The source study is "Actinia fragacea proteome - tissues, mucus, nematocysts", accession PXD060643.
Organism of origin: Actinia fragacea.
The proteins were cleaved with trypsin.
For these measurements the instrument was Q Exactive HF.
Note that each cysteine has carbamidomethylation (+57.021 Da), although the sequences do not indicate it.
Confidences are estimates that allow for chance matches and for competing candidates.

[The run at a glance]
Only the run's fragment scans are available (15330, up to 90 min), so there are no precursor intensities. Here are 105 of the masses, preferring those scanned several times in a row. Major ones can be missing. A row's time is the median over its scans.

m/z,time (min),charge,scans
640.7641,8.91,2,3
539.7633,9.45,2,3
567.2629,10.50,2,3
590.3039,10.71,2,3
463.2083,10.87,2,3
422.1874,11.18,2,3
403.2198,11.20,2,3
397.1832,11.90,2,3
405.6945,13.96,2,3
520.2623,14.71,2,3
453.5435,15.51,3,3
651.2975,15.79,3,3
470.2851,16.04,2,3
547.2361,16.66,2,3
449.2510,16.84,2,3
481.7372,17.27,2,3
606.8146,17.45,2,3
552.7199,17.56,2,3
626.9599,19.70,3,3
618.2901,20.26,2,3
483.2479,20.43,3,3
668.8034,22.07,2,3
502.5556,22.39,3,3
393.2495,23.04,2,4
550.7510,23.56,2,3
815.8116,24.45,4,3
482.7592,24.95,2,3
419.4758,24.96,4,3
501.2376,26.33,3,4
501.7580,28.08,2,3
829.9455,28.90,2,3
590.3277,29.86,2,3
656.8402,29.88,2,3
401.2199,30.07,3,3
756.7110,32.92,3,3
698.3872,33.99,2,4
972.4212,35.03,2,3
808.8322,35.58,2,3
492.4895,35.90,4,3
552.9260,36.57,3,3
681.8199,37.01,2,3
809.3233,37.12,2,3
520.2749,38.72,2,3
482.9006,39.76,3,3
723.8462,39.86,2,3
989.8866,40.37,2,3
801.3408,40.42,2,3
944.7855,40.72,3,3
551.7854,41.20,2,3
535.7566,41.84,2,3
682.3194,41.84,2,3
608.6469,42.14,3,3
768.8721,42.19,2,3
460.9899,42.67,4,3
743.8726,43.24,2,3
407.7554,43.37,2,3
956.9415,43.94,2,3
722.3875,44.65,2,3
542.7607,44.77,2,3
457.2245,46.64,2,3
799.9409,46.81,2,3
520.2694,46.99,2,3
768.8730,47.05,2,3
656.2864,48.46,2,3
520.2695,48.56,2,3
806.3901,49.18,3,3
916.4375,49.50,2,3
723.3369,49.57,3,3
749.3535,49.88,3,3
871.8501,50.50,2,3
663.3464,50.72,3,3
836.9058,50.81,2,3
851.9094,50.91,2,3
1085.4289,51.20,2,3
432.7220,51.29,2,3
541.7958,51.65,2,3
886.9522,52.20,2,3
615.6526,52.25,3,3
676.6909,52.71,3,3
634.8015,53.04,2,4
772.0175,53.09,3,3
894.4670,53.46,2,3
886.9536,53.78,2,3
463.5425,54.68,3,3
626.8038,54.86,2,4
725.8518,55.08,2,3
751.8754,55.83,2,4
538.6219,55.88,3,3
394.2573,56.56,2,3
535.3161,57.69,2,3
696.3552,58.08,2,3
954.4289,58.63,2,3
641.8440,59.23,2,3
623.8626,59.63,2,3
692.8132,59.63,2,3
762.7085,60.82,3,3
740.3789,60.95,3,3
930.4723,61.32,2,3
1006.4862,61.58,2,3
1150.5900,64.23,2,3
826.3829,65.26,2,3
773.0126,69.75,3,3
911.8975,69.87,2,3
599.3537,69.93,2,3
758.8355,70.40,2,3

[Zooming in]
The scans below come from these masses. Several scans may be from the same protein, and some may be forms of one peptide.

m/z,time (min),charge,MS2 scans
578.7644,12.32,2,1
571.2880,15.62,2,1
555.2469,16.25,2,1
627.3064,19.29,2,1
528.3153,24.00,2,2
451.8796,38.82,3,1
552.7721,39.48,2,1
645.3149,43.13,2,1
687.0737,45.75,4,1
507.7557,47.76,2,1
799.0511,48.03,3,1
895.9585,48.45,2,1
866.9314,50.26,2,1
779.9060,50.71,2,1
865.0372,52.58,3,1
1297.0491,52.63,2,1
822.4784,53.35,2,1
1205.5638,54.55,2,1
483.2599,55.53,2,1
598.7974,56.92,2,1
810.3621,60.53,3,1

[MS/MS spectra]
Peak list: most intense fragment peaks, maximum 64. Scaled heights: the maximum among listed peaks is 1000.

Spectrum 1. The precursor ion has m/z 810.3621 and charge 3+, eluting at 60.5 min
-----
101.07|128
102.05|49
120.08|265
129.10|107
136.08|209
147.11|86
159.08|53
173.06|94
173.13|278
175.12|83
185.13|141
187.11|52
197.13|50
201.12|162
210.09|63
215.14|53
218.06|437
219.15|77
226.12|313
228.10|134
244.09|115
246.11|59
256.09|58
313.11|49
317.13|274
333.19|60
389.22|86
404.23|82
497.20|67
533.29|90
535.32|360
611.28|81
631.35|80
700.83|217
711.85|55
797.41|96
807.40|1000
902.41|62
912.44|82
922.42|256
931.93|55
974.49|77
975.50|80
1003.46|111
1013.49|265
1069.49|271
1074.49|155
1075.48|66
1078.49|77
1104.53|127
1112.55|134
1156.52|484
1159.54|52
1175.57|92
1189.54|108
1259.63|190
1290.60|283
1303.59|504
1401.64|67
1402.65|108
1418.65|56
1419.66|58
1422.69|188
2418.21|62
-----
Call: DGTGSSSSNDVYFVTDFDPYKK
Est. probability: 0.90
Ion assignments:
-----
101.07|128 = ?
102.05|49 = ?
120.08|265 = imm(F)
129.10|107 = y1-H2O
136.08|209 = imm(Y)
147.11|86 = y1
159.08|53 = ?
173.06|94 = b2
173.13|278 = ?
175.12|83 = ?
185.13|141 = ?
187.11|52 = ?
197.13|50 = ?
201.12|162 = ?
210.09|63 = ?
215.14|53 = ?
218.06|437 = ?
219.15|77 = ?
226.12|313 = ?
228.10|134 = ?
244.09|115 = ?
246.11|59 = a3
256.09|58 = b3-H2O
313.11|49 = b4-H2O
317.13|274 = ?
333.19|60 = ?
389.22|86 = int(PYK)
404.23|82 = ?
497.20|67 = ?
533.29|90 = ?
535.32|360 = y4
611.28|81 = ?
631.35|80 = ?
700.83|217 = ?
711.85|55 = y11 2+
797.41|96 = y6
807.40|1000 = ?
902.41|62 = ?
912.44|82 = y7
922.42|256 = ?
931.93|55 = ?
974.49|77 = ?
975.50|80 = ?
1003.46|111 = ?
1013.49|265 = y8
1069.49|271 = y19-H2O 2+
1074.49|155 = ?
1075.48|66 = ?
1078.49|77 = y19 2+
1104.53|127 = ?
1112.55|134 = y9
1156.52|484 = ?
1159.54|52 = ?
1175.57|92 = ?
1189.54|108 = ?
1259.63|190 = y10
1290.60|283 = ?
1303.59|504 = ?
1401.64|67 = ?
1402.65|108 = ?
1418.65|56 = ?
1419.66|58 = ?
1422.69|188 = y11
2418.21|62 = ?
-----

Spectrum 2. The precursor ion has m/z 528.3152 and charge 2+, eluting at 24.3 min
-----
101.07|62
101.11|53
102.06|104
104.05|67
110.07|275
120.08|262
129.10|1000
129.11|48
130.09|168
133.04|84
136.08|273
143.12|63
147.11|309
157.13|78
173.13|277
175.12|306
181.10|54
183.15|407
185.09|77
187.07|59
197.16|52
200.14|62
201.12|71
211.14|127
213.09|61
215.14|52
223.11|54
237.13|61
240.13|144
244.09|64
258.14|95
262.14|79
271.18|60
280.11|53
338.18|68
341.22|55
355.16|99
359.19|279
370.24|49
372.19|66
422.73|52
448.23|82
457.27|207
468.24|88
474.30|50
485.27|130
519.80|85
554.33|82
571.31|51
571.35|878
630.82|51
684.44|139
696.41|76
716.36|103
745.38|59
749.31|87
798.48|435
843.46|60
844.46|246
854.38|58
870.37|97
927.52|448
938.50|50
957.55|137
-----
Call: KENIPSVLR
Est. probability: 0.99
Ion assignments:
-----
101.07|62 = ?
101.11|53 = a1
102.06|104 = imm(E)
104.05|67 = ?
110.07|275 = ?
120.08|262 = ?
129.10|1000 = ?
129.11|48 = ?
130.09|168 = ?
133.04|84 = ?
136.08|273 = ?
143.12|63 = ?
147.11|309 = ?
157.13|78 = ?
173.13|277 = ?
175.12|306 = y1
181.10|54 = ?
183.15|407 = ?
185.09|77 = ?
187.07|59 = ?
197.16|52 = ?
200.14|62 = ?
201.12|71 = ?
211.14|127 = ?
213.09|61 = ?
215.14|52 = ?
223.11|54 = ?
237.13|61 = ?
240.13|144 = b2-H2O
244.09|64 = ?
258.14|95 = b2
262.14|79 = ?
271.18|60 = y2-NH3
280.11|53 = ?
338.18|68 = ?
341.22|55 = ?
355.16|99 = b3-NH3
359.19|279 = ?
370.24|49 = y3-NH3
372.19|66 = b3
422.73|52 = ?
448.23|82 = ?
457.27|207 = y4-NH3
468.24|88 = b4-NH3
474.30|50 = y4
485.27|130 = b4
519.80|85 = parent-NH3 2+
554.33|82 = y5-NH3
571.31|51 = ?
571.35|878 = y5
630.82|51 = ?
684.44|139 = y6
696.41|76 = ?
716.36|103 = ?
745.38|59 = ?
749.31|87 = ?
798.48|435 = y7
843.46|60 = ?
844.46|246 = ?
854.38|58 = ?
870.37|97 = ?
927.52|448 = y8
938.50|50 = ?
957.55|137 = ?
-----

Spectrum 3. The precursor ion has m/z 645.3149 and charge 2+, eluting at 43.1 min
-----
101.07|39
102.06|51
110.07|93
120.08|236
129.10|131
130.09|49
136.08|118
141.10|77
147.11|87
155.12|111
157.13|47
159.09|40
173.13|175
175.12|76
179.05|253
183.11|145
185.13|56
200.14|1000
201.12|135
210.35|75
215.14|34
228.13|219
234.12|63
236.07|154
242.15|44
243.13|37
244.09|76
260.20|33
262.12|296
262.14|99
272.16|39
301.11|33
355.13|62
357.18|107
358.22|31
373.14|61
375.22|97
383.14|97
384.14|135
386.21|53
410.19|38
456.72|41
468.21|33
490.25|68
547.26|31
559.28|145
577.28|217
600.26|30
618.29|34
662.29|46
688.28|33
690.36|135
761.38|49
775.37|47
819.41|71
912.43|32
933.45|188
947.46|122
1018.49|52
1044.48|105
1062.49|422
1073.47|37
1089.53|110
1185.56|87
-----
Call: NIENEISDIDK
Est. probability: 0.99
Ion assignments:
-----
101.07|39 = ?
102.06|51 = imm(E)
110.07|93 = ?
120.08|236 = ?
129.10|131 = y1-H2O
130.09|49 = y1-NH3
136.08|118 = ?
141.10|77 = ?
147.11|87 = y1
155.12|111 = ?
157.13|47 = ?
159.09|40 = ?
173.13|175 = int(IS-CO)
175.12|76 = ?
179.05|253 = ?
183.11|145 = int(IS-H2O)
185.13|56 = ?
200.14|1000 = a2
201.12|135 = int(IS)
210.35|75 = ?
215.14|34 = int(IE-CO)
228.13|219 = b2
234.12|63 = ?
236.07|154 = ?
242.15|44 = ?
243.13|37 = int(IE)
244.09|76 = int(EN)
260.20|33 = ?
262.12|296 = ?
262.14|99 = y2
272.16|39 = ?
301.11|33 = ?
355.13|62 = int(ENE-H2O)
357.18|107 = b3
358.22|31 = ?
373.14|61 = int(ENE)
375.22|97 = y3
383.14|97 = ?
384.14|135 = ?
386.21|53 = ?
410.19|38 = ?
456.72|41 = ?
468.21|33 = ?
490.25|68 = y4
547.26|31 = ?
559.28|145 = ?
577.28|217 = y5
600.26|30 = b5
618.29|34 = ?
662.29|46 = ?
688.28|33 = ?
690.36|135 = y6
761.38|49 = ?
775.37|47 = ?
819.41|71 = y7
912.43|32 = ?
933.45|188 = y8
947.46|122 = ?
1018.49|52 = ?
1044.48|105 = y9-H2O
1062.49|422 = y9
1073.47|37 = ?
1089.53|110 = ?
1185.56|87 = ?
-----
Probably mixed in: YDVHIDWEGR (2+, m/z 645.30): y1 175.12, y4 547.26, y5 662.29, y6 775.37, y7 912.43

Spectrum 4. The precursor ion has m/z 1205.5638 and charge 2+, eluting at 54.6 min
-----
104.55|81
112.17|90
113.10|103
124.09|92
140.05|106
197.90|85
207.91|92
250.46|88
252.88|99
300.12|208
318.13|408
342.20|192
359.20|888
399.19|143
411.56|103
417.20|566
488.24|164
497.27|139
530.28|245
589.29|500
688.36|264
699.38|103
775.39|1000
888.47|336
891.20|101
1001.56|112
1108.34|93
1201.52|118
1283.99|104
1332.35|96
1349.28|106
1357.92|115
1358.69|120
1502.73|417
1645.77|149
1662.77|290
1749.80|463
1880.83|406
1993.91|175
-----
Call: STEVIMSCGSDNQLISVTEPSR
Est. probability: 0.99
Ion assignments:
-----
104.55|81 = ?
112.17|90 = ?
113.10|103 = ?
124.09|92 = ?
140.05|106 = ?
197.90|85 = ?
207.91|92 = ?
250.46|88 = ?
252.88|99 = ?
300.12|208 = b3-H2O
318.13|408 = b3
342.20|192 = int(EVI)
359.20|888 = y3
399.19|143 = b4-H2O
411.56|103 = ?
417.20|566 = b4
488.24|164 = y4
497.27|139 = ?
530.28|245 = b5
589.29|500 = y5
688.36|264 = y6
699.38|103 = ?
775.39|1000 = y7
888.47|336 = y8
891.20|101 = ?
1001.56|112 = y9
1108.34|93 = ?
1201.52|118 = ?
1283.99|104 = ?
1332.35|96 = ?
1349.28|106 = ?
1357.92|115 = ?
1358.69|120 = y12
1502.73|417 = y14
1645.77|149 = ?
1662.77|290 = y15
1749.80|463 = y16
1880.83|406 = y17
1993.91|175 = y18
-----

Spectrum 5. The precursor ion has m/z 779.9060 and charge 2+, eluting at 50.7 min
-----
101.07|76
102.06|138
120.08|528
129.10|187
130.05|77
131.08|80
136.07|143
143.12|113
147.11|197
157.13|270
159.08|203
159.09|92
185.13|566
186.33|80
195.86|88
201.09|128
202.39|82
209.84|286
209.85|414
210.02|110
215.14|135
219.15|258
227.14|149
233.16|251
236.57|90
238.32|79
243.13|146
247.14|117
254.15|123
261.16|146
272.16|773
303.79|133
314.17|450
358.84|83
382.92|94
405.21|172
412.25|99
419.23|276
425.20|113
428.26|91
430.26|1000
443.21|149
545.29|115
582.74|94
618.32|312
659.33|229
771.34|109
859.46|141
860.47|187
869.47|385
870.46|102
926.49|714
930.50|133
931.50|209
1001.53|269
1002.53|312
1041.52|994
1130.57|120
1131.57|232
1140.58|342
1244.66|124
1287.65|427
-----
Call: SAIFVDGPINDPSVK
Est. probability: 0.99
Ion assignments:
-----
101.07|76 = ?
102.06|138 = ?
120.08|528 = imm(F)
129.10|187 = y1-H2O
130.05|77 = ?
131.08|80 = a2
136.07|143 = ?
143.12|113 = ?
147.11|197 = y1
157.13|270 = ?
159.08|203 = b2
159.09|92 = ?
185.13|566 = ?
186.33|80 = ?
195.86|88 = ?
201.09|128 = ?
202.39|82 = ?
209.84|286 = ?
209.85|414 = ?
210.02|110 = ?
215.14|135 = ?
219.15|258 = int(FV-CO)
227.14|149 = ?
233.16|251 = int(IF-CO)
236.57|90 = ?
238.32|79 = ?
243.13|146 = ?
247.14|117 = int(FV)
254.15|123 = b3-H2O
261.16|146 = int(IF)
272.16|773 = b3
303.79|133 = ?
314.17|450 = ?
358.84|83 = ?
382.92|94 = ?
405.21|172 = ?
412.25|99 = y4-H2O
419.23|276 = b4
425.20|113 = ?
428.26|91 = ?
430.26|1000 = y4
443.21|149 = ?
545.29|115 = y5
582.74|94 = ?
618.32|312 = ?
659.33|229 = y6
771.34|109 = ?
859.46|141 = ?
860.47|187 = ?
869.47|385 = y8
870.46|102 = ?
926.49|714 = y9
930.50|133 = ?
931.50|209 = ?
1001.53|269 = ?
1002.53|312 = ?
1041.52|994 = y10
1130.57|120 = ?
1131.57|232 = ?
1140.58|342 = y11
1244.66|124 = ?
1287.65|427 = y12
-----
Probably mixed in: IAELEAALQSAQNAK (2+, m/z 778.92): b2 185.13, b3 314.17, y6 618.32, y8 859.46, y9 930.50, y10 1001.53

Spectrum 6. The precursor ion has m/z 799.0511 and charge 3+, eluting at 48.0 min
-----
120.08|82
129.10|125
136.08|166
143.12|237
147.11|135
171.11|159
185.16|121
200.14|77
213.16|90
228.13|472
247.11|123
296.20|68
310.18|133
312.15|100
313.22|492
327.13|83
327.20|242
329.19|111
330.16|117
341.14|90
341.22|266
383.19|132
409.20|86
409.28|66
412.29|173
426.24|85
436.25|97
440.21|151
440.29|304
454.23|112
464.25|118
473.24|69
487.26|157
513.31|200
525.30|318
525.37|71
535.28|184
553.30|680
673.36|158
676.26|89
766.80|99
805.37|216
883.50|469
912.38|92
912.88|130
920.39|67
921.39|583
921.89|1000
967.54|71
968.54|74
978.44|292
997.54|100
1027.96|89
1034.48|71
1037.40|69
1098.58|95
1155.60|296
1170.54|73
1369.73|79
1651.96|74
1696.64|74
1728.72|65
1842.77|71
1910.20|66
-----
Call: no peptide assigned
Part of the spectrum fits: EVTLGTNPISVSAPGR (2+, m/z 799.43): y3 329.19, b3 330.16, y5 487.26, y7 673.36, y9 883.50, y10 997.54

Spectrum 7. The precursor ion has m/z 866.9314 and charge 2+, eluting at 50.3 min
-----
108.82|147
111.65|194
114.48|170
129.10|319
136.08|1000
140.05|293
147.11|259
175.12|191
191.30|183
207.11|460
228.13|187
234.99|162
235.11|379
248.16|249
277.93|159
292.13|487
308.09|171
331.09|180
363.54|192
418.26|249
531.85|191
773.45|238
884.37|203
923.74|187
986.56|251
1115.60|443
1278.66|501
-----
Call: AYGYYENVQNLGITK
Est. probability: 0.99
Ion assignments:
-----
108.82|147 = ?
111.65|194 = ?
114.48|170 = ?
129.10|319 = y1-H2O
136.08|1000 = imm(Y)
140.05|293 = ?
147.11|259 = y1
175.12|191 = ?
191.30|183 = ?
207.11|460 = a2
228.13|187 = int(VQ)
234.99|162 = ?
235.11|379 = b2
248.16|249 = y2
277.93|159 = ?
292.13|487 = b3
308.09|171 = ?
331.09|180 = ?
363.54|192 = ?
418.26|249 = y4
531.85|191 = ?
773.45|238 = y7
884.37|203 = ?
923.74|187 = ?
986.56|251 = y9
1115.60|443 = y10
1278.66|501 = y11
-----

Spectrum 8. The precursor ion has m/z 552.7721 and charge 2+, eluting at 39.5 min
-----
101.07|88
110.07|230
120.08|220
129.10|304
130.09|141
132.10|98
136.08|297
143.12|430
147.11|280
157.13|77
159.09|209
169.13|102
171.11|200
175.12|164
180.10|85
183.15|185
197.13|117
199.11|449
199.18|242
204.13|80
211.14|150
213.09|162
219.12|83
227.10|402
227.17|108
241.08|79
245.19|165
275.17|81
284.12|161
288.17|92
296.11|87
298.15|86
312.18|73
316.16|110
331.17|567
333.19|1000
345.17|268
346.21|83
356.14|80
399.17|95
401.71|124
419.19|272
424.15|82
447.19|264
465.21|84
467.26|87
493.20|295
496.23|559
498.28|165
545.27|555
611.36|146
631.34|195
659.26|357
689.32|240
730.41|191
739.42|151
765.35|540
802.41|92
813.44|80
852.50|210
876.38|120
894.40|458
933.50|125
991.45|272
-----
Call: IPEGYPDWK
Est. probability: 0.99
Ion assignments:
-----
101.07|88 = ?
110.07|230 = ?
120.08|220 = ?
129.10|304 = y1-H2O
130.09|141 = y1-NH3
132.10|98 = ?
136.08|297 = imm(Y)
143.12|430 = ?
147.11|280 = y1
157.13|77 = ?
159.09|209 = imm(W)
169.13|102 = ?
171.11|200 = ?
175.12|164 = ?
180.10|85 = ?
183.15|185 = a2
197.13|117 = ?
199.11|449 = ?
199.18|242 = ?
204.13|80 = ?
211.14|150 = b2
213.09|162 = ?
219.12|83 = ?
227.10|402 = ?
227.17|108 = ?
241.08|79 = ?
245.19|165 = ?
275.17|81 = ?
284.12|161 = int(PEG)
288.17|92 = ?
296.11|87 = ?
298.15|86 = ?
312.18|73 = ?
316.16|110 = y2-NH3
331.17|567 = ?
333.19|1000 = y2
345.17|268 = ?
346.21|83 = ?
356.14|80 = ?
399.17|95 = int(PDW)
401.71|124 = ?
419.19|272 = ?
424.15|82 = ?
447.19|264 = int(PEGY)
465.21|84 = ?
467.26|87 = ?
493.20|295 = ?
496.23|559 = y8 2+
498.28|165 = ?
545.27|555 = y4
611.36|146 = ?
631.34|195 = ?
659.26|357 = int(PEGYPD)
689.32|240 = ?
730.41|191 = ?
739.42|151 = ?
765.35|540 = y6
802.41|92 = ?
813.44|80 = ?
852.50|210 = ?
876.38|120 = y7-H2O
894.40|458 = y7
933.50|125 = ?
991.45|272 = y8
-----

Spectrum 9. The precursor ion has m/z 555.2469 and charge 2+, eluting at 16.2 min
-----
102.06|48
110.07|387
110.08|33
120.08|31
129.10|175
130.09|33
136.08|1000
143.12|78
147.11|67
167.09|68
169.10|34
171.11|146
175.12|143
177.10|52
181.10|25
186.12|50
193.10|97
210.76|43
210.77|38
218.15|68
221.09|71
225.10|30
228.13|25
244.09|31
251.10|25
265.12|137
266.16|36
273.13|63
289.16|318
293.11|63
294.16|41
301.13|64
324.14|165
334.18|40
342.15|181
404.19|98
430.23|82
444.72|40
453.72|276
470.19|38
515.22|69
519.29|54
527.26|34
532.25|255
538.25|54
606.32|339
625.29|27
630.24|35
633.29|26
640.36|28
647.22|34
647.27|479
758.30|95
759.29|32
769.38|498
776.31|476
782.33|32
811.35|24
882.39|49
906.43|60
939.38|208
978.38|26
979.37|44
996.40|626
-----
Call: LGYEDQDNR
Est. probability: 0.99
Ion assignments:
-----
102.06|48 = imm(E)
110.07|387 = ?
110.08|33 = ?
120.08|31 = ?
129.10|175 = ?
130.09|33 = ?
136.08|1000 = imm(Y)
143.12|78 = a2
147.11|67 = ?
167.09|68 = ?
169.10|34 = ?
171.11|146 = b2
175.12|143 = y1
177.10|52 = ?
181.10|25 = ?
186.12|50 = ?
193.10|97 = int(GY-CO)
210.76|43 = ?
210.77|38 = ?
218.15|68 = ?
221.09|71 = int(GY)
225.10|30 = ?
228.13|25 = ?
244.09|31 = int(DQ)
251.10|25 = ?
265.12|137 = int(YE-CO)
266.16|36 = ?
273.13|63 = ?
289.16|318 = y2
293.11|63 = int(YE)
294.16|41 = ?
301.13|64 = ?
324.14|165 = ?
334.18|40 = b3
342.15|181 = ?
404.19|98 = y3
430.23|82 = ?
444.72|40 = ?
453.72|276 = ?
470.19|38 = y7 2+
515.22|69 = y4-NH3
519.29|54 = ?
527.26|34 = ?
532.25|255 = y4
538.25|54 = ?
606.32|339 = ?
625.29|27 = ?
630.24|35 = y5-NH3
633.29|26 = ?
640.36|28 = ?
647.22|34 = ?
647.27|479 = y5
758.30|95 = y6-H2O
759.29|32 = y6-NH3
769.38|498 = ?
776.31|476 = y6
782.33|32 = ?
811.35|24 = ?
882.39|49 = ?
906.43|60 = ?
939.38|208 = y7
978.38|26 = y8-H2O
979.37|44 = y8-NH3
996.40|626 = y8
-----

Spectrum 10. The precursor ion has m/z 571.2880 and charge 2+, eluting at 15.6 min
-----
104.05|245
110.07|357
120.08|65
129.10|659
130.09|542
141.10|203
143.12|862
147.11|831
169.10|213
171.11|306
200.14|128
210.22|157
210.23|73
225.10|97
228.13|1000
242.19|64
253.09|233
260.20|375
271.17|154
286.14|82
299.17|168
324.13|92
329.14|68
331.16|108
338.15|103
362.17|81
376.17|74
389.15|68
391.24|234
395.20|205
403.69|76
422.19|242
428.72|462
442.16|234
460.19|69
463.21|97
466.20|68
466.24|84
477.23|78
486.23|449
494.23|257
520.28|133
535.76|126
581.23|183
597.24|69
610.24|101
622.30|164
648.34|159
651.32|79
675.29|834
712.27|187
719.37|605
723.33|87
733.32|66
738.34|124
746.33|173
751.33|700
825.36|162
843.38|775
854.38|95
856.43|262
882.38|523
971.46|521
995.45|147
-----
Call: AVDHAQEMLK
Est. probability: 0.99
Ion assignments:
-----
104.05|245 = imm(M)
110.07|357 = imm(H)
120.08|65 = ?
129.10|659 = y1-H2O
130.09|542 = y1-NH3
141.10|203 = ?
143.12|862 = a2
147.11|831 = y1
169.10|213 = ?
171.11|306 = b2
200.14|128 = ?
210.22|157 = ?
210.23|73 = ?
225.10|97 = int(DH-CO)
228.13|1000 = ?
242.19|64 = y2-H2O
253.09|233 = int(DH)
260.20|375 = y2
271.17|154 = ?
286.14|82 = b3
299.17|168 = ?
324.13|92 = int(DHA)
329.14|68 = int(AQE)
331.16|108 = ?
338.15|103 = ?
362.17|81 = ?
376.17|74 = b7 2+
389.15|68 = int(QEM)
391.24|234 = y3
395.20|205 = ?
403.69|76 = ?
422.19|242 = ?
428.72|462 = y7 2+
442.16|234 = ?
460.19|69 = int(AQEM)
463.21|97 = ?
466.20|68 = int(HAQE)
466.24|84 = a5
477.23|78 = y8-H2O 2+
486.23|449 = y8 2+
494.23|257 = b5
520.28|133 = y4
535.76|126 = y9 2+
581.23|183 = ?
597.24|69 = ?
610.24|101 = ?
622.30|164 = b6
648.34|159 = y5
651.32|79 = ?
675.29|834 = ?
712.27|187 = ?
719.37|605 = y6
723.33|87 = a7
733.32|66 = b7-H2O
738.34|124 = ?
746.33|173 = ?
751.33|700 = b7
825.36|162 = ?
843.38|775 = ?
854.38|95 = a8
856.43|262 = y7
882.38|523 = b8
971.46|521 = y8
995.45|147 = b9
-----

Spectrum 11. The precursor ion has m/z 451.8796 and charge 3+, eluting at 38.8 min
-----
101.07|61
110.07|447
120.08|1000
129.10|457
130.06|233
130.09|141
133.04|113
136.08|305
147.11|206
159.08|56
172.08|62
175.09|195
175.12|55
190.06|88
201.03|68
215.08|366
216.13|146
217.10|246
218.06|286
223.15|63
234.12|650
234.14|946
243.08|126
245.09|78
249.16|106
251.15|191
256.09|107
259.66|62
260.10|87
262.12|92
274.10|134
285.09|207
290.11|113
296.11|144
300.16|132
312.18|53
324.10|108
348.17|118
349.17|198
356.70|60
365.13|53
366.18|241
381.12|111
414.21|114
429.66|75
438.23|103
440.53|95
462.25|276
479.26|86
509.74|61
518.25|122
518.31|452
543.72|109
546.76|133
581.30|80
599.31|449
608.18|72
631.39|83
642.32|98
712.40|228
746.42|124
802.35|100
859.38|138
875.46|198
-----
Call: NFGCYIHIDSK
Est. probability: 0.99
Ion assignments:
-----
101.07|61 = ?
110.07|447 = imm(H)
120.08|1000 = imm(F)
129.10|457 = y1-H2O
130.06|233 = ?
130.09|141 = y1-NH3
133.04|113 = imm(C(cam))
136.08|305 = imm(Y)
147.11|206 = y1
159.08|56 = ?
172.08|62 = ?
175.09|195 = y3 2+
175.12|55 = ?
190.06|88 = int(GC-CO)
201.03|68 = ?
215.08|366 = ?
216.13|146 = y2-H2O
217.10|246 = ?
218.06|286 = int(GC)
223.15|63 = int(IH-CO)
234.12|650 = a2
234.14|946 = y2
243.08|126 = ?
245.09|78 = b2-NH3
249.16|106 = ?
251.15|191 = int(IH)
256.09|107 = ?
259.66|62 = ?
260.10|87 = ?
262.12|92 = b2
274.10|134 = ?
285.09|207 = ?
290.11|113 = ?
296.11|144 = int(CY-CO)
300.16|132 = y5 2+
312.18|53 = ?
324.10|108 = int(CY)
348.17|118 = ?
349.17|198 = y3
356.70|60 = y6 2+
365.13|53 = int(FGC)
366.18|241 = int(HID)
381.12|111 = int(GCY)
414.21|114 = int(YIH)
429.66|75 = ?
438.23|103 = y7 2+
440.53|95 = ?
462.25|276 = y4
479.26|86 = int(IHID)
509.74|61 = y8-NH3 2+
518.25|122 = y8 2+
518.31|452 = ?
543.72|109 = ?
546.76|133 = y9 2+
581.30|80 = y5-H2O
599.31|449 = y5
608.18|72 = ?
631.39|83 = ?
642.32|98 = ?
712.40|228 = y6
746.42|124 = ?
802.35|100 = ?
859.38|138 = ?
875.46|198 = y7
-----

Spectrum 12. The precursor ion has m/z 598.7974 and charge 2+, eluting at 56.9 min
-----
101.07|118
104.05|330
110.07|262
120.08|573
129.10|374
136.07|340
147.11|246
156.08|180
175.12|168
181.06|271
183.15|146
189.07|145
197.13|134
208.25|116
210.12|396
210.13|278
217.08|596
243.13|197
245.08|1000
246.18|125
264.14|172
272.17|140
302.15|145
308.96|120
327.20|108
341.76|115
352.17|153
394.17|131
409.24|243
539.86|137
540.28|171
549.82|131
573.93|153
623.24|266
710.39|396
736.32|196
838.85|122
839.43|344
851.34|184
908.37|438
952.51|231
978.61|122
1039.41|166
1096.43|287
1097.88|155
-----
Call: DELEGLMYVK
Est. probability: 0.99
Ion assignments:
-----
101.07|118 = ?
104.05|330 = imm(M)
110.07|262 = ?
120.08|573 = ?
129.10|374 = y1-H2O
136.07|340 = imm(Y)
147.11|246 = y1
156.08|180 = ?
175.12|168 = ?
181.06|271 = ?
183.15|146 = ?
189.07|145 = ?
197.13|134 = ?
208.25|116 = ?
210.12|396 = ?
210.13|278 = ?
217.08|596 = a2
243.13|197 = ?
245.08|1000 = b2
246.18|125 = y2
264.14|172 = ?
272.17|140 = ?
302.15|145 = int(GLM)
308.96|120 = ?
327.20|108 = ?
341.76|115 = ?
352.17|153 = ?
394.17|131 = ?
409.24|243 = y3
539.86|137 = ?
540.28|171 = y4
549.82|131 = ?
573.93|153 = ?
623.24|266 = ?
710.39|396 = y6
736.32|196 = ?
838.85|122 = ?
839.43|344 = y7
851.34|184 = ?
908.37|438 = ?
952.51|231 = y8
978.61|122 = ?
1039.41|166 = ?
1096.43|287 = ?
1097.88|155 = ?
-----

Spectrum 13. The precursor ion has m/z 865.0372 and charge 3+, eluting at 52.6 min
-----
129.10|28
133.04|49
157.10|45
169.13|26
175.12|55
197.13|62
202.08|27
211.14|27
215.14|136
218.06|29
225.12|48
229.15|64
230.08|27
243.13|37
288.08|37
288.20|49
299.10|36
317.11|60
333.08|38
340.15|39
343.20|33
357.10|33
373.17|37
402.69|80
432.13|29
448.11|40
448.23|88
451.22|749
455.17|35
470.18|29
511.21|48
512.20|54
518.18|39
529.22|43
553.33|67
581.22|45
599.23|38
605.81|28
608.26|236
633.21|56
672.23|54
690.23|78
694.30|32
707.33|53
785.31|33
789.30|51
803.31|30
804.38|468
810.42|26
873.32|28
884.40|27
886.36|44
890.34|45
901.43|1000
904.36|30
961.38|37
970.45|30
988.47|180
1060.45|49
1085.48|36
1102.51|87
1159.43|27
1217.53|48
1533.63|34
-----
Call: ELDDGCITGVDSNDNSPPVCCLR
Est. probability: 0.99
Ion assignments:
-----
129.10|28 = int(GV-CO)
133.04|49 = imm(C(cam))
157.10|45 = int(GV)
169.13|26 = int(PV-CO)
175.12|55 = y1
197.13|62 = int(PV)
202.08|27 = int(SN)
211.14|27 = ?
215.14|136 = a2
218.06|29 = int(GC)
225.12|48 = b2-H2O
229.15|64 = ?
230.08|27 = int(ND)
243.13|37 = b2
288.08|37 = int(DDG)
288.20|49 = y2
299.10|36 = int(DSN-H2O)
317.11|60 = int(DSN)
333.08|38 = int(DGC)
340.15|39 = b3-H2O
343.20|33 = ?
357.10|33 = ?
373.17|37 = int(TGVD)
402.69|80 = y6 2+
432.13|29 = int(DSND)
448.11|40 = int(DDGC)
448.23|88 = y3
451.22|749 = y7 2+
455.17|35 = b4-H2O
470.18|29 = ?
511.21|48 = ?
512.20|54 = b5-H2O
518.18|39 = ?
529.22|43 = ?
553.33|67 = ?
581.22|45 = ?
599.23|38 = ?
605.81|28 = ?
608.26|236 = y4
633.21|56 = ?
672.23|54 = b6-H2O
690.23|78 = b6
694.30|32 = ?
707.33|53 = y5
785.31|33 = b7-H2O
789.30|51 = ?
803.31|30 = b7
804.38|468 = y6
810.42|26 = ?
873.32|28 = ?
884.40|27 = y7-NH3
886.36|44 = b8-H2O
890.34|45 = ?
901.43|1000 = y7
904.36|30 = b8
961.38|37 = b9
970.45|30 = y8-H2O
988.47|180 = y8
1060.45|49 = b10
1085.48|36 = y9-NH3
1102.51|87 = y9
1159.43|27 = ?
1217.53|48 = y10
1533.63|34 = y13
-----

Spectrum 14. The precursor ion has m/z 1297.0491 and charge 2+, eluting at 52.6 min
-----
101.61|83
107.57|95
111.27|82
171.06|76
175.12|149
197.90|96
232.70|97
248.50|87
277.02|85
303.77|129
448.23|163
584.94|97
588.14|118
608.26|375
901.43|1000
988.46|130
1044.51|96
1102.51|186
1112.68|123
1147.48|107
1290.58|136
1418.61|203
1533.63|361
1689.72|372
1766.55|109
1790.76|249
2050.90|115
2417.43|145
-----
The same neutral mass as scan 13, at another charge and at about the same time. The peaks in common include that scan's y1, y3, y4, y7, y8, y9 and y13.
Call: ELDDGCITGVDSNDNSPPVCCLR
Est. probability: 0.90
Ion assignments:
-----
101.61|83 = ?
107.57|95 = ?
111.27|82 = ?
171.06|76 = ?
175.12|149 = y1
197.90|96 = ?
232.70|97 = ?
248.50|87 = ?
277.02|85 = ?
303.77|129 = ?
448.23|163 = y3
584.94|97 = ?
588.14|118 = ?
608.26|375 = y4
901.43|1000 = y7
988.46|130 = y8
1044.51|96 = ?
1102.51|186 = y9
1112.68|123 = ?
1147.48|107 = ?
1290.58|136 = ?
1418.61|203 = y12
1533.63|361 = y13
1689.72|372 = y15
1766.55|109 = ?
1790.76|249 = y16
2050.90|115 = ?
2417.43|145 = ?
-----

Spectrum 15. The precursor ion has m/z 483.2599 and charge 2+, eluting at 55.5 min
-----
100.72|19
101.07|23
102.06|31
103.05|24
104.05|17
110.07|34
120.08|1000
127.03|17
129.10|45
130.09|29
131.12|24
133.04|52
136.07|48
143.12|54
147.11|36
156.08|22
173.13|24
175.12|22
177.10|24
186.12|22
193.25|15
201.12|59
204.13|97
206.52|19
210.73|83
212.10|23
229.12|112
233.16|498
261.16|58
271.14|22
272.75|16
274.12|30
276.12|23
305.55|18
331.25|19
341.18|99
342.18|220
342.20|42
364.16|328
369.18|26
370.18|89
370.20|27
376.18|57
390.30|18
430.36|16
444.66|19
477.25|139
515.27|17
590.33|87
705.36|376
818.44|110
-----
Call: FLDLLCGK
Est. probability: 0.99
Ion assignments:
-----
100.72|19 = ?
101.07|23 = ?
102.06|31 = ?
103.05|24 = ?
104.05|17 = ?
110.07|34 = ?
120.08|1000 = imm(F)
127.03|17 = ?
129.10|45 = y1-H2O
130.09|29 = y1-NH3
131.12|24 = ?
133.04|52 = imm(C(cam))
136.07|48 = ?
143.12|54 = ?
147.11|36 = y1
156.08|22 = ?
173.13|24 = ?
175.12|22 = ?
177.10|24 = ?
186.12|22 = y2-H2O
193.25|15 = ?
201.12|59 = int(LD-CO)
204.13|97 = y2
206.52|19 = ?
210.73|83 = ?
212.10|23 = ?
229.12|112 = int(LD)
233.16|498 = a2
261.16|58 = b2
271.14|22 = ?
272.75|16 = ?
274.12|30 = int(LC)
276.12|23 = ?
305.55|18 = ?
331.25|19 = ?
341.18|99 = ?
342.18|220 = ?
342.20|42 = int(LDL)
364.16|328 = y3
369.18|26 = ?
370.18|89 = ?
370.20|27 = ?
376.18|57 = b3
390.30|18 = ?
430.36|16 = ?
444.66|19 = ?
477.25|139 = y4
515.27|17 = ?
590.33|87 = y5
705.36|376 = y6
818.44|110 = y7
-----

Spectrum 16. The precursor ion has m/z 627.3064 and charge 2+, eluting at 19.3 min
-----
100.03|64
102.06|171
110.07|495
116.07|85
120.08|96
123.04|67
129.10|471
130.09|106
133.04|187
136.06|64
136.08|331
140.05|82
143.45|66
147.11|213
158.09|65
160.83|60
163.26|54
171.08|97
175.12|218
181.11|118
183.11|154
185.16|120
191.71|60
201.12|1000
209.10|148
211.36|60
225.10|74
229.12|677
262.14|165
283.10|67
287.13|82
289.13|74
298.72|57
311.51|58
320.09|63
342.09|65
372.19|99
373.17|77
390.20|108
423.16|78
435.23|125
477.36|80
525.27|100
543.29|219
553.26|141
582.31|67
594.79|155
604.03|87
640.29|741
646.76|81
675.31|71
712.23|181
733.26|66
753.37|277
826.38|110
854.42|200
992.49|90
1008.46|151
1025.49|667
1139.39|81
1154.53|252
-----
Call: VEGNTISYQDK
Est. probability: 0.99
Ion assignments:
-----
100.03|64 = ?
102.06|171 = imm(E)
110.07|495 = ?
116.07|85 = ?
120.08|96 = ?
123.04|67 = ?
129.10|471 = y1-H2O
130.09|106 = y1-NH3
133.04|187 = ?
136.06|64 = ?
136.08|331 = imm(Y)
140.05|82 = ?
143.45|66 = ?
147.11|213 = y1
158.09|65 = ?
160.83|60 = ?
163.26|54 = ?
171.08|97 = ?
175.12|218 = ?
181.11|118 = ?
183.11|154 = ?
185.16|120 = ?
191.71|60 = ?
201.12|1000 = a2
209.10|148 = ?
211.36|60 = ?
225.10|74 = ?
229.12|677 = b2
262.14|165 = y2
283.10|67 = ?
287.13|82 = ?
289.13|74 = ?
298.72|57 = ?
311.51|58 = ?
320.09|63 = ?
342.09|65 = ?
372.19|99 = y3-H2O
373.17|77 = y3-NH3
390.20|108 = y3
423.16|78 = ?
435.23|125 = ?
477.36|80 = ?
525.27|100 = ?
543.29|219 = ?
553.26|141 = y4
582.31|67 = ?
594.79|155 = ?
604.03|87 = ?
640.29|741 = y5
646.76|81 = ?
675.31|71 = ?
712.23|181 = ?
733.26|66 = ?
753.37|277 = y6
826.38|110 = ?
854.42|200 = y7
992.49|90 = ?
1008.46|151 = y9-NH3
1025.49|667 = y9
1139.39|81 = ?
1154.53|252 = y10
-----

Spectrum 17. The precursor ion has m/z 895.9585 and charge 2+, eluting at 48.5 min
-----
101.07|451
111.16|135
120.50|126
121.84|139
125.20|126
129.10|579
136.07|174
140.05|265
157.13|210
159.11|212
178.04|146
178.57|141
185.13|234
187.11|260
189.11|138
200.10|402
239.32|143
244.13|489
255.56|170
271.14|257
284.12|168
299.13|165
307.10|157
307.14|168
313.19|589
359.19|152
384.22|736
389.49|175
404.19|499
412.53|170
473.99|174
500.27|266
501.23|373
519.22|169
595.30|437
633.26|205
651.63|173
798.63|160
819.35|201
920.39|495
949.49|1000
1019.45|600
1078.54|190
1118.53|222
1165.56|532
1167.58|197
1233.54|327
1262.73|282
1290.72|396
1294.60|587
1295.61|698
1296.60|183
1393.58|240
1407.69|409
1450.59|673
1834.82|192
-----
Call: LAQALEMENVM(ox)LEKR
Est. probability: 0.45
Alternatives: LAQALEM(ox)ENVMLEKR 0.30
Ion assignments (best match):
-----
101.07|451 = imm(Q)
111.16|135 = ?
120.50|126 = ?
121.84|139 = ?
125.20|126 = ?
129.10|579 = ?
136.07|174 = ?
140.05|265 = ?
157.13|210 = a2
159.11|212 = ?
178.04|146 = ?
178.57|141 = ?
185.13|234 = b2
187.11|260 = ?
189.11|138 = ?
200.10|402 = ?
239.32|143 = ?
244.13|489 = ?
255.56|170 = ?
271.14|257 = ?
284.12|168 = ?
299.13|165 = ?
307.10|157 = ?
307.14|168 = ?
313.19|589 = b3
359.19|152 = ?
384.22|736 = b4
389.49|175 = ?
404.19|499 = ?
412.53|170 = ?
473.99|174 = ?
500.27|266 = ?
501.23|373 = ?
519.22|169 = ?
595.30|437 = ?
633.26|205 = ?
651.63|173 = ?
798.63|160 = ?
819.35|201 = ?
920.39|495 = ?
949.49|1000 = ?
1019.45|600 = ?
1078.54|190 = ?
1118.53|222 = ?
1165.56|532 = y9
1167.58|197 = ?
1233.54|327 = ?
1262.73|282 = ?
1290.72|396 = ?
1294.60|587 = y10
1295.61|698 = y10 isotope
1296.60|183 = ?
1393.58|240 = ?
1407.69|409 = y11
1450.59|673 = ?
1834.82|192 = ?
-----

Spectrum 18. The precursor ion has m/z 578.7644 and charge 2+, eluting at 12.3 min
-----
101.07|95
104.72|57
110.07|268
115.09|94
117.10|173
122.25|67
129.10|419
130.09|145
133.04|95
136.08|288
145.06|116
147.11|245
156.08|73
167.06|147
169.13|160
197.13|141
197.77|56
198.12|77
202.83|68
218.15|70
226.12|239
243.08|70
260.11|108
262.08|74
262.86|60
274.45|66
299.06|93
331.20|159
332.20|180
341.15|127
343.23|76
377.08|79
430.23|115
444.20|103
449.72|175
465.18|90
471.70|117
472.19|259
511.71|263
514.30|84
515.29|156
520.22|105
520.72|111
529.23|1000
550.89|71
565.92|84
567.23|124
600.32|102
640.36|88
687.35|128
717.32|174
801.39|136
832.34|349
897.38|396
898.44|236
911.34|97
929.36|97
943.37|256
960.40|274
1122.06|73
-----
Call: VPQDLCCHK
Est. probability: 0.99
Ion assignments:
-----
101.07|95 = imm(Q)
104.72|57 = ?
110.07|268 = imm(H)
115.09|94 = ?
117.10|173 = ?
122.25|67 = ?
129.10|419 = y1-H2O
130.09|145 = y1-NH3
133.04|95 = imm(C(cam))
136.08|288 = ?
145.06|116 = ?
147.11|245 = y1
156.08|73 = ?
167.06|147 = ?
169.13|160 = a2
197.13|141 = b2
197.77|56 = ?
198.12|77 = ?
202.83|68 = ?
218.15|70 = ?
226.12|239 = ?
243.08|70 = ?
260.11|108 = ?
262.08|74 = ?
262.86|60 = ?
274.45|66 = ?
299.06|93 = ?
331.20|159 = ?
332.20|180 = ?
341.15|127 = int(PQD)
343.23|76 = ?
377.08|79 = ?
430.23|115 = ?
444.20|103 = y3
449.72|175 = ?
465.18|90 = ?
471.70|117 = y7-H2O 2+
472.19|259 = y7-NH3 2+
511.71|263 = ?
514.30|84 = ?
515.29|156 = ?
520.22|105 = y8-H2O 2+
520.72|111 = y8-H2O 2+ isotope
529.23|1000 = y8 2+
550.89|71 = ?
565.92|84 = ?
567.23|124 = ?
600.32|102 = ?
640.36|88 = ?
687.35|128 = ?
717.32|174 = y5
801.39|136 = ?
832.34|349 = y6
897.38|396 = ?
898.44|236 = ?
911.34|97 = ?
929.36|97 = ?
943.37|256 = y7-NH3
960.40|274 = y7
1122.06|73 = ?
-----

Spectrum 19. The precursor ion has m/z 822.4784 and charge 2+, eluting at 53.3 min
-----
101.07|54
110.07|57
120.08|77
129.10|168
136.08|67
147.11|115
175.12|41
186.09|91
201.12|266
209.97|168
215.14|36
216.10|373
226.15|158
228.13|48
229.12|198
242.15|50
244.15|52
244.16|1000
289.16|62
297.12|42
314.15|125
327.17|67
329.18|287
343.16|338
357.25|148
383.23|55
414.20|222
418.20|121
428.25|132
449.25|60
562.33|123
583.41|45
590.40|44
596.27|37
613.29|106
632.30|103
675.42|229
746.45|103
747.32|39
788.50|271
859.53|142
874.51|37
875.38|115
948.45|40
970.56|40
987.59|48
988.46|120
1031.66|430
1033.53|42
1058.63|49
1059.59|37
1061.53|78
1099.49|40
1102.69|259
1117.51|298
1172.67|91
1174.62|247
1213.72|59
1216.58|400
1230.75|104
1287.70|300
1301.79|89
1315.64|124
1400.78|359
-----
Call: DINAQAPTHLLIIPK
Est. probability: 0.99
Ion assignments:
-----
101.07|54 = imm(Q)
110.07|57 = imm(H)
120.08|77 = ?
129.10|168 = y1-H2O
136.08|67 = ?
147.11|115 = y1
175.12|41 = ?
186.09|91 = int(NA)
201.12|266 = a2
209.97|168 = ?
215.14|36 = ?
216.10|373 = ?
226.15|158 = y2-H2O
228.13|48 = int(IN)
229.12|198 = b2
242.15|50 = ?
244.15|52 = ?
244.16|1000 = y2
289.16|62 = ?
297.12|42 = ?
314.15|125 = int(NAQ)
327.17|67 = ?
329.18|287 = ?
343.16|338 = b3
357.25|148 = y3
383.23|55 = ?
414.20|222 = b4
418.20|121 = ?
428.25|132 = ?
449.25|60 = int(PTHL)
562.33|123 = int(PTHLL)
583.41|45 = y5
590.40|44 = ?
596.27|37 = b6-NH3
613.29|106 = b6
632.30|103 = ?
675.42|229 = int(PTHLLI)
746.45|103 = ?
747.32|39 = ?
788.50|271 = ?
859.53|142 = ?
874.51|37 = ?
875.38|115 = ?
948.45|40 = b9
970.56|40 = ?
987.59|48 = ?
988.46|120 = ?
1031.66|430 = y9
1033.53|42 = a10
1058.63|49 = ?
1059.59|37 = ?
1061.53|78 = b10
1099.49|40 = ?
1102.69|259 = y10
1117.51|298 = ?
1172.67|91 = ?
1174.62|247 = b11
1213.72|59 = y11-NH3
1216.58|400 = ?
1230.75|104 = y11
1287.70|300 = b12
1301.79|89 = y12
1315.64|124 = ?
1400.78|359 = b13
-----

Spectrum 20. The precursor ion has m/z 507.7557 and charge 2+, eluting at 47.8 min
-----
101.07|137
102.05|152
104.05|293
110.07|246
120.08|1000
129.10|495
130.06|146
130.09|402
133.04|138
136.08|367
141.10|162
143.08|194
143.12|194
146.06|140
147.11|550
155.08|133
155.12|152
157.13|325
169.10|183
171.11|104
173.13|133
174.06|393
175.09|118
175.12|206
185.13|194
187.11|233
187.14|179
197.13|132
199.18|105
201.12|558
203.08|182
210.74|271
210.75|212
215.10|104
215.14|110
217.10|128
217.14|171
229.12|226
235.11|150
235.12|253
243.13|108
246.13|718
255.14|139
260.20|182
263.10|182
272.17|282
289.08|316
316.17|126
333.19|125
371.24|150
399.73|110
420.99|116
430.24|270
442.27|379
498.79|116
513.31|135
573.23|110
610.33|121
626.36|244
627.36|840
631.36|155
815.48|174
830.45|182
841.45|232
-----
Call: (ac)-MDVNAAVPR
Est. probability: 0.99
Ion assignments:
-----
101.07|137 = ?
102.05|152 = ?
104.05|293 = imm(M)
110.07|246 = ?
120.08|1000 = ?
129.10|495 = ?
130.06|146 = ?
130.09|402 = ?
133.04|138 = ?
136.08|367 = ?
141.10|162 = ?
143.08|194 = ?
143.12|194 = ?
146.06|140 = a1
147.11|550 = ?
155.08|133 = ?
155.12|152 = ?
157.13|325 = ?
169.10|183 = ?
171.11|104 = ?
173.13|133 = ?
174.06|393 = b1
175.09|118 = ?
175.12|206 = y1
185.13|194 = ?
187.11|233 = ?
187.14|179 = ?
197.13|132 = ?
199.18|105 = ?
201.12|558 = ?
203.08|182 = ?
210.74|271 = ?
210.75|212 = ?
215.10|104 = ?
215.14|110 = ?
217.10|128 = ?
217.14|171 = ?
229.12|226 = ?
235.11|150 = ?
235.12|253 = ?
243.13|108 = ?
246.13|718 = ?
255.14|139 = y2-NH3
260.20|182 = ?
263.10|182 = ?
272.17|282 = y2
289.08|316 = b2
316.17|126 = ?
333.19|125 = ?
371.24|150 = y3
399.73|110 = ?
420.99|116 = ?
430.24|270 = ?
442.27|379 = y4
498.79|116 = ?
513.31|135 = y5
573.23|110 = b5
610.33|121 = y6-NH3
626.36|244 = ?
627.36|840 = y6
631.36|155 = ?
815.48|174 = ?
830.45|182 = ?
841.45|232 = y8
-----

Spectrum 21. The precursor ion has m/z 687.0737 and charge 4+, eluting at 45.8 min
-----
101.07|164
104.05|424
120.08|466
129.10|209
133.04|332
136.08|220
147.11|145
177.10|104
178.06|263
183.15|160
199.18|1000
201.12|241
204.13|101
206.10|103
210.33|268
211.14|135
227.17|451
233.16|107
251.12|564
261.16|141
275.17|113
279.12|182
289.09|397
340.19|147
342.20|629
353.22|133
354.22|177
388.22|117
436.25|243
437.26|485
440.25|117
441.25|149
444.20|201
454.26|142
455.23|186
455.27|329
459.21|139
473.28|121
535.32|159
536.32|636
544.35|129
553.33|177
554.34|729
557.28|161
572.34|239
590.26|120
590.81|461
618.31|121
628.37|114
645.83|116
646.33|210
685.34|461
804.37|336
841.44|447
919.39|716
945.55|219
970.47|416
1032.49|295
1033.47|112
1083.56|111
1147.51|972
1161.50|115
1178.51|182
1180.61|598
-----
Call: MFITHSESSTGVCQPLEGVGALCHK
Est. probability: 0.90
Ion assignments:
-----
101.07|164 = imm(Q)
104.05|424 = imm(M)
120.08|466 = imm(F)
129.10|209 = y1-H2O
133.04|332 = imm(C(cam))
136.08|220 = ?
147.11|145 = y1
177.10|104 = ?
178.06|263 = ?
183.15|160 = ?
199.18|1000 = ?
201.12|241 = ?
204.13|101 = ?
206.10|103 = ?
210.33|268 = ?
211.14|135 = ?
227.17|451 = ?
233.16|107 = ?
251.12|564 = a2
261.16|141 = ?
275.17|113 = ?
279.12|182 = b2
289.09|397 = ?
340.19|147 = int(PLE)
342.20|629 = ?
353.22|133 = ?
354.22|177 = ?
388.22|117 = ?
436.25|243 = ?
437.26|485 = ?
440.25|117 = ?
441.25|149 = ?
444.20|201 = y3
454.26|142 = ?
455.23|186 = ?
455.27|329 = ?
459.21|139 = ?
473.28|121 = ?
535.32|159 = ?
536.32|636 = ?
544.35|129 = ?
553.33|177 = ?
554.34|729 = ?
557.28|161 = y4
572.34|239 = ?
590.26|120 = ?
590.81|461 = y11 2+
618.31|121 = ?
628.37|114 = ?
645.83|116 = y12-H2O 2+
646.33|210 = y12-NH3 2+
685.34|461 = y6
804.37|336 = ?
841.44|447 = y8
919.39|716 = ?
945.55|219 = ?
970.47|416 = y9
1032.49|295 = ?
1033.47|112 = ?
1083.56|111 = y10
1147.51|972 = ?
1161.50|115 = ?
1178.51|182 = b11
1180.61|598 = y11
-----

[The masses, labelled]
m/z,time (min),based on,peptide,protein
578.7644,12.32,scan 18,VPQDLCCHK,Uncharacterized protein LOC116293623 (A0A6P8HWA9)
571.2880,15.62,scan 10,AVDHAQEMLK,Tetraspanin (A0A6P8IWL4)
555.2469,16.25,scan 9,LGYEDQDNR,Uncharacterized protein LOC116293623 (A0A6P8HWA9)
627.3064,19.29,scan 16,VEGNTISYQDK,EH domain-binding protein 1-like isoform X1 (A0A6P8HTM4)
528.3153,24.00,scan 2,KENIPSVLR,Alanine--glyoxylate aminotransferase (A0A6P8ICF4)
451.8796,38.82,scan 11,NFGCYIHIDSK,Uncharacterized protein LOC116293623 (A0A6P8HWA9)
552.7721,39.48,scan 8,IPEGYPDWK,Alanine--glyoxylate aminotransferase (A0A6P8ICF4)
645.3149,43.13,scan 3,NIENEISDIDK,Glucosidase 2 subunit beta (A0A6P8HD93)
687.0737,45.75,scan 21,MFITHSESSTGVCQPLEGVGALCHK,Alanine--glyoxylate aminotransferase (A0A6P8ICF4)
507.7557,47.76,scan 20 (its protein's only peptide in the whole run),(ac)-MDVNAAVPR,Deformed epidermal autoregulatory factor 1 homolog (A0A6P8IU06) (rests on one peptide)
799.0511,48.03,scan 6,unknown,-
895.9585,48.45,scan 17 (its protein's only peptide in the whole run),LAQALEMENVM(ox)LEKR (only a guess),"Uncharacterized protein LOC116306087 (A0A6P8J2X4), if the peptide is right (rests on one peptide)"
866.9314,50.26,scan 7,AYGYYENVQNLGITK,Uncharacterized protein LOC116290565 (A0A6P8HLJ6)
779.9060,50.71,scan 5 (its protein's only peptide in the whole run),SAIFVDGPINDPSVK,Uncharacterized protein LOC116294401 (A0A6P8HQP0) (rests on one peptide)
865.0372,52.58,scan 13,ELDDGCITGVDSNDNSPPVCCLR,Uncharacterized protein LOC116293623 (A0A6P8HWA9)
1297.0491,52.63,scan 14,ELDDGCITGVDSNDNSPPVCCLR,Uncharacterized protein LOC116293623 (A0A6P8HWA9)
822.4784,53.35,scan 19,DINAQAPTHLLIIPK,Histidine triad nucleotide-binding protein 1-like (A0A6P8IH83)
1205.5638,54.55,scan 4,STEVIMSCGSDNQLISVTEPSR,Glucosidase 2 subunit beta (A0A6P8HD93)
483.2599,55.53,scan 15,FLDLLCGK,Multifunctional fusion protein (A0A6P8HW32)
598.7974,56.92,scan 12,DELEGLMYVK,EH domain-binding protein 1-like isoform X1 (A0A6P8HTM4)
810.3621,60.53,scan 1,DGTGSSSSNDVYFVTDFDPYKK,Uncharacterized protein LOC116302554 (A0A6P8IME2)

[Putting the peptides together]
- Scans 2, 8 and 21: 3 peptides of Alanine--glyoxylate aminotransferase (LOC116300507, A0A6P8ICF4, Actinia tenebrosa). These scans cover residues 155-179, 330-338 and 375-383 of its 396 residues.
- Scans 3 and 4: 2 peptides of Glucosidase 2 subunit beta (LOC116287952, A0A6P8HD93, Actinia tenebrosa). These scans cover residues 352-362 and 443-464 of its 490 residues.
- Scans 9, 11, 13, 14 and 18: 4 peptides of Uncharacterized protein LOC116293623 (LOC116293623, A0A6P8HWA9, Actinia tenebrosa). These scans cover residues 51-59, 117-127, 141-149 and 174-196 of its 223 residues.
- Scans 12 and 16: 2 peptides of EH domain-binding protein 1-like isoform X1 (LOC116292830, A0A6P8HTM4, Actinia tenebrosa). These scans cover residues 238-247 and 284-294 of its 570 residues.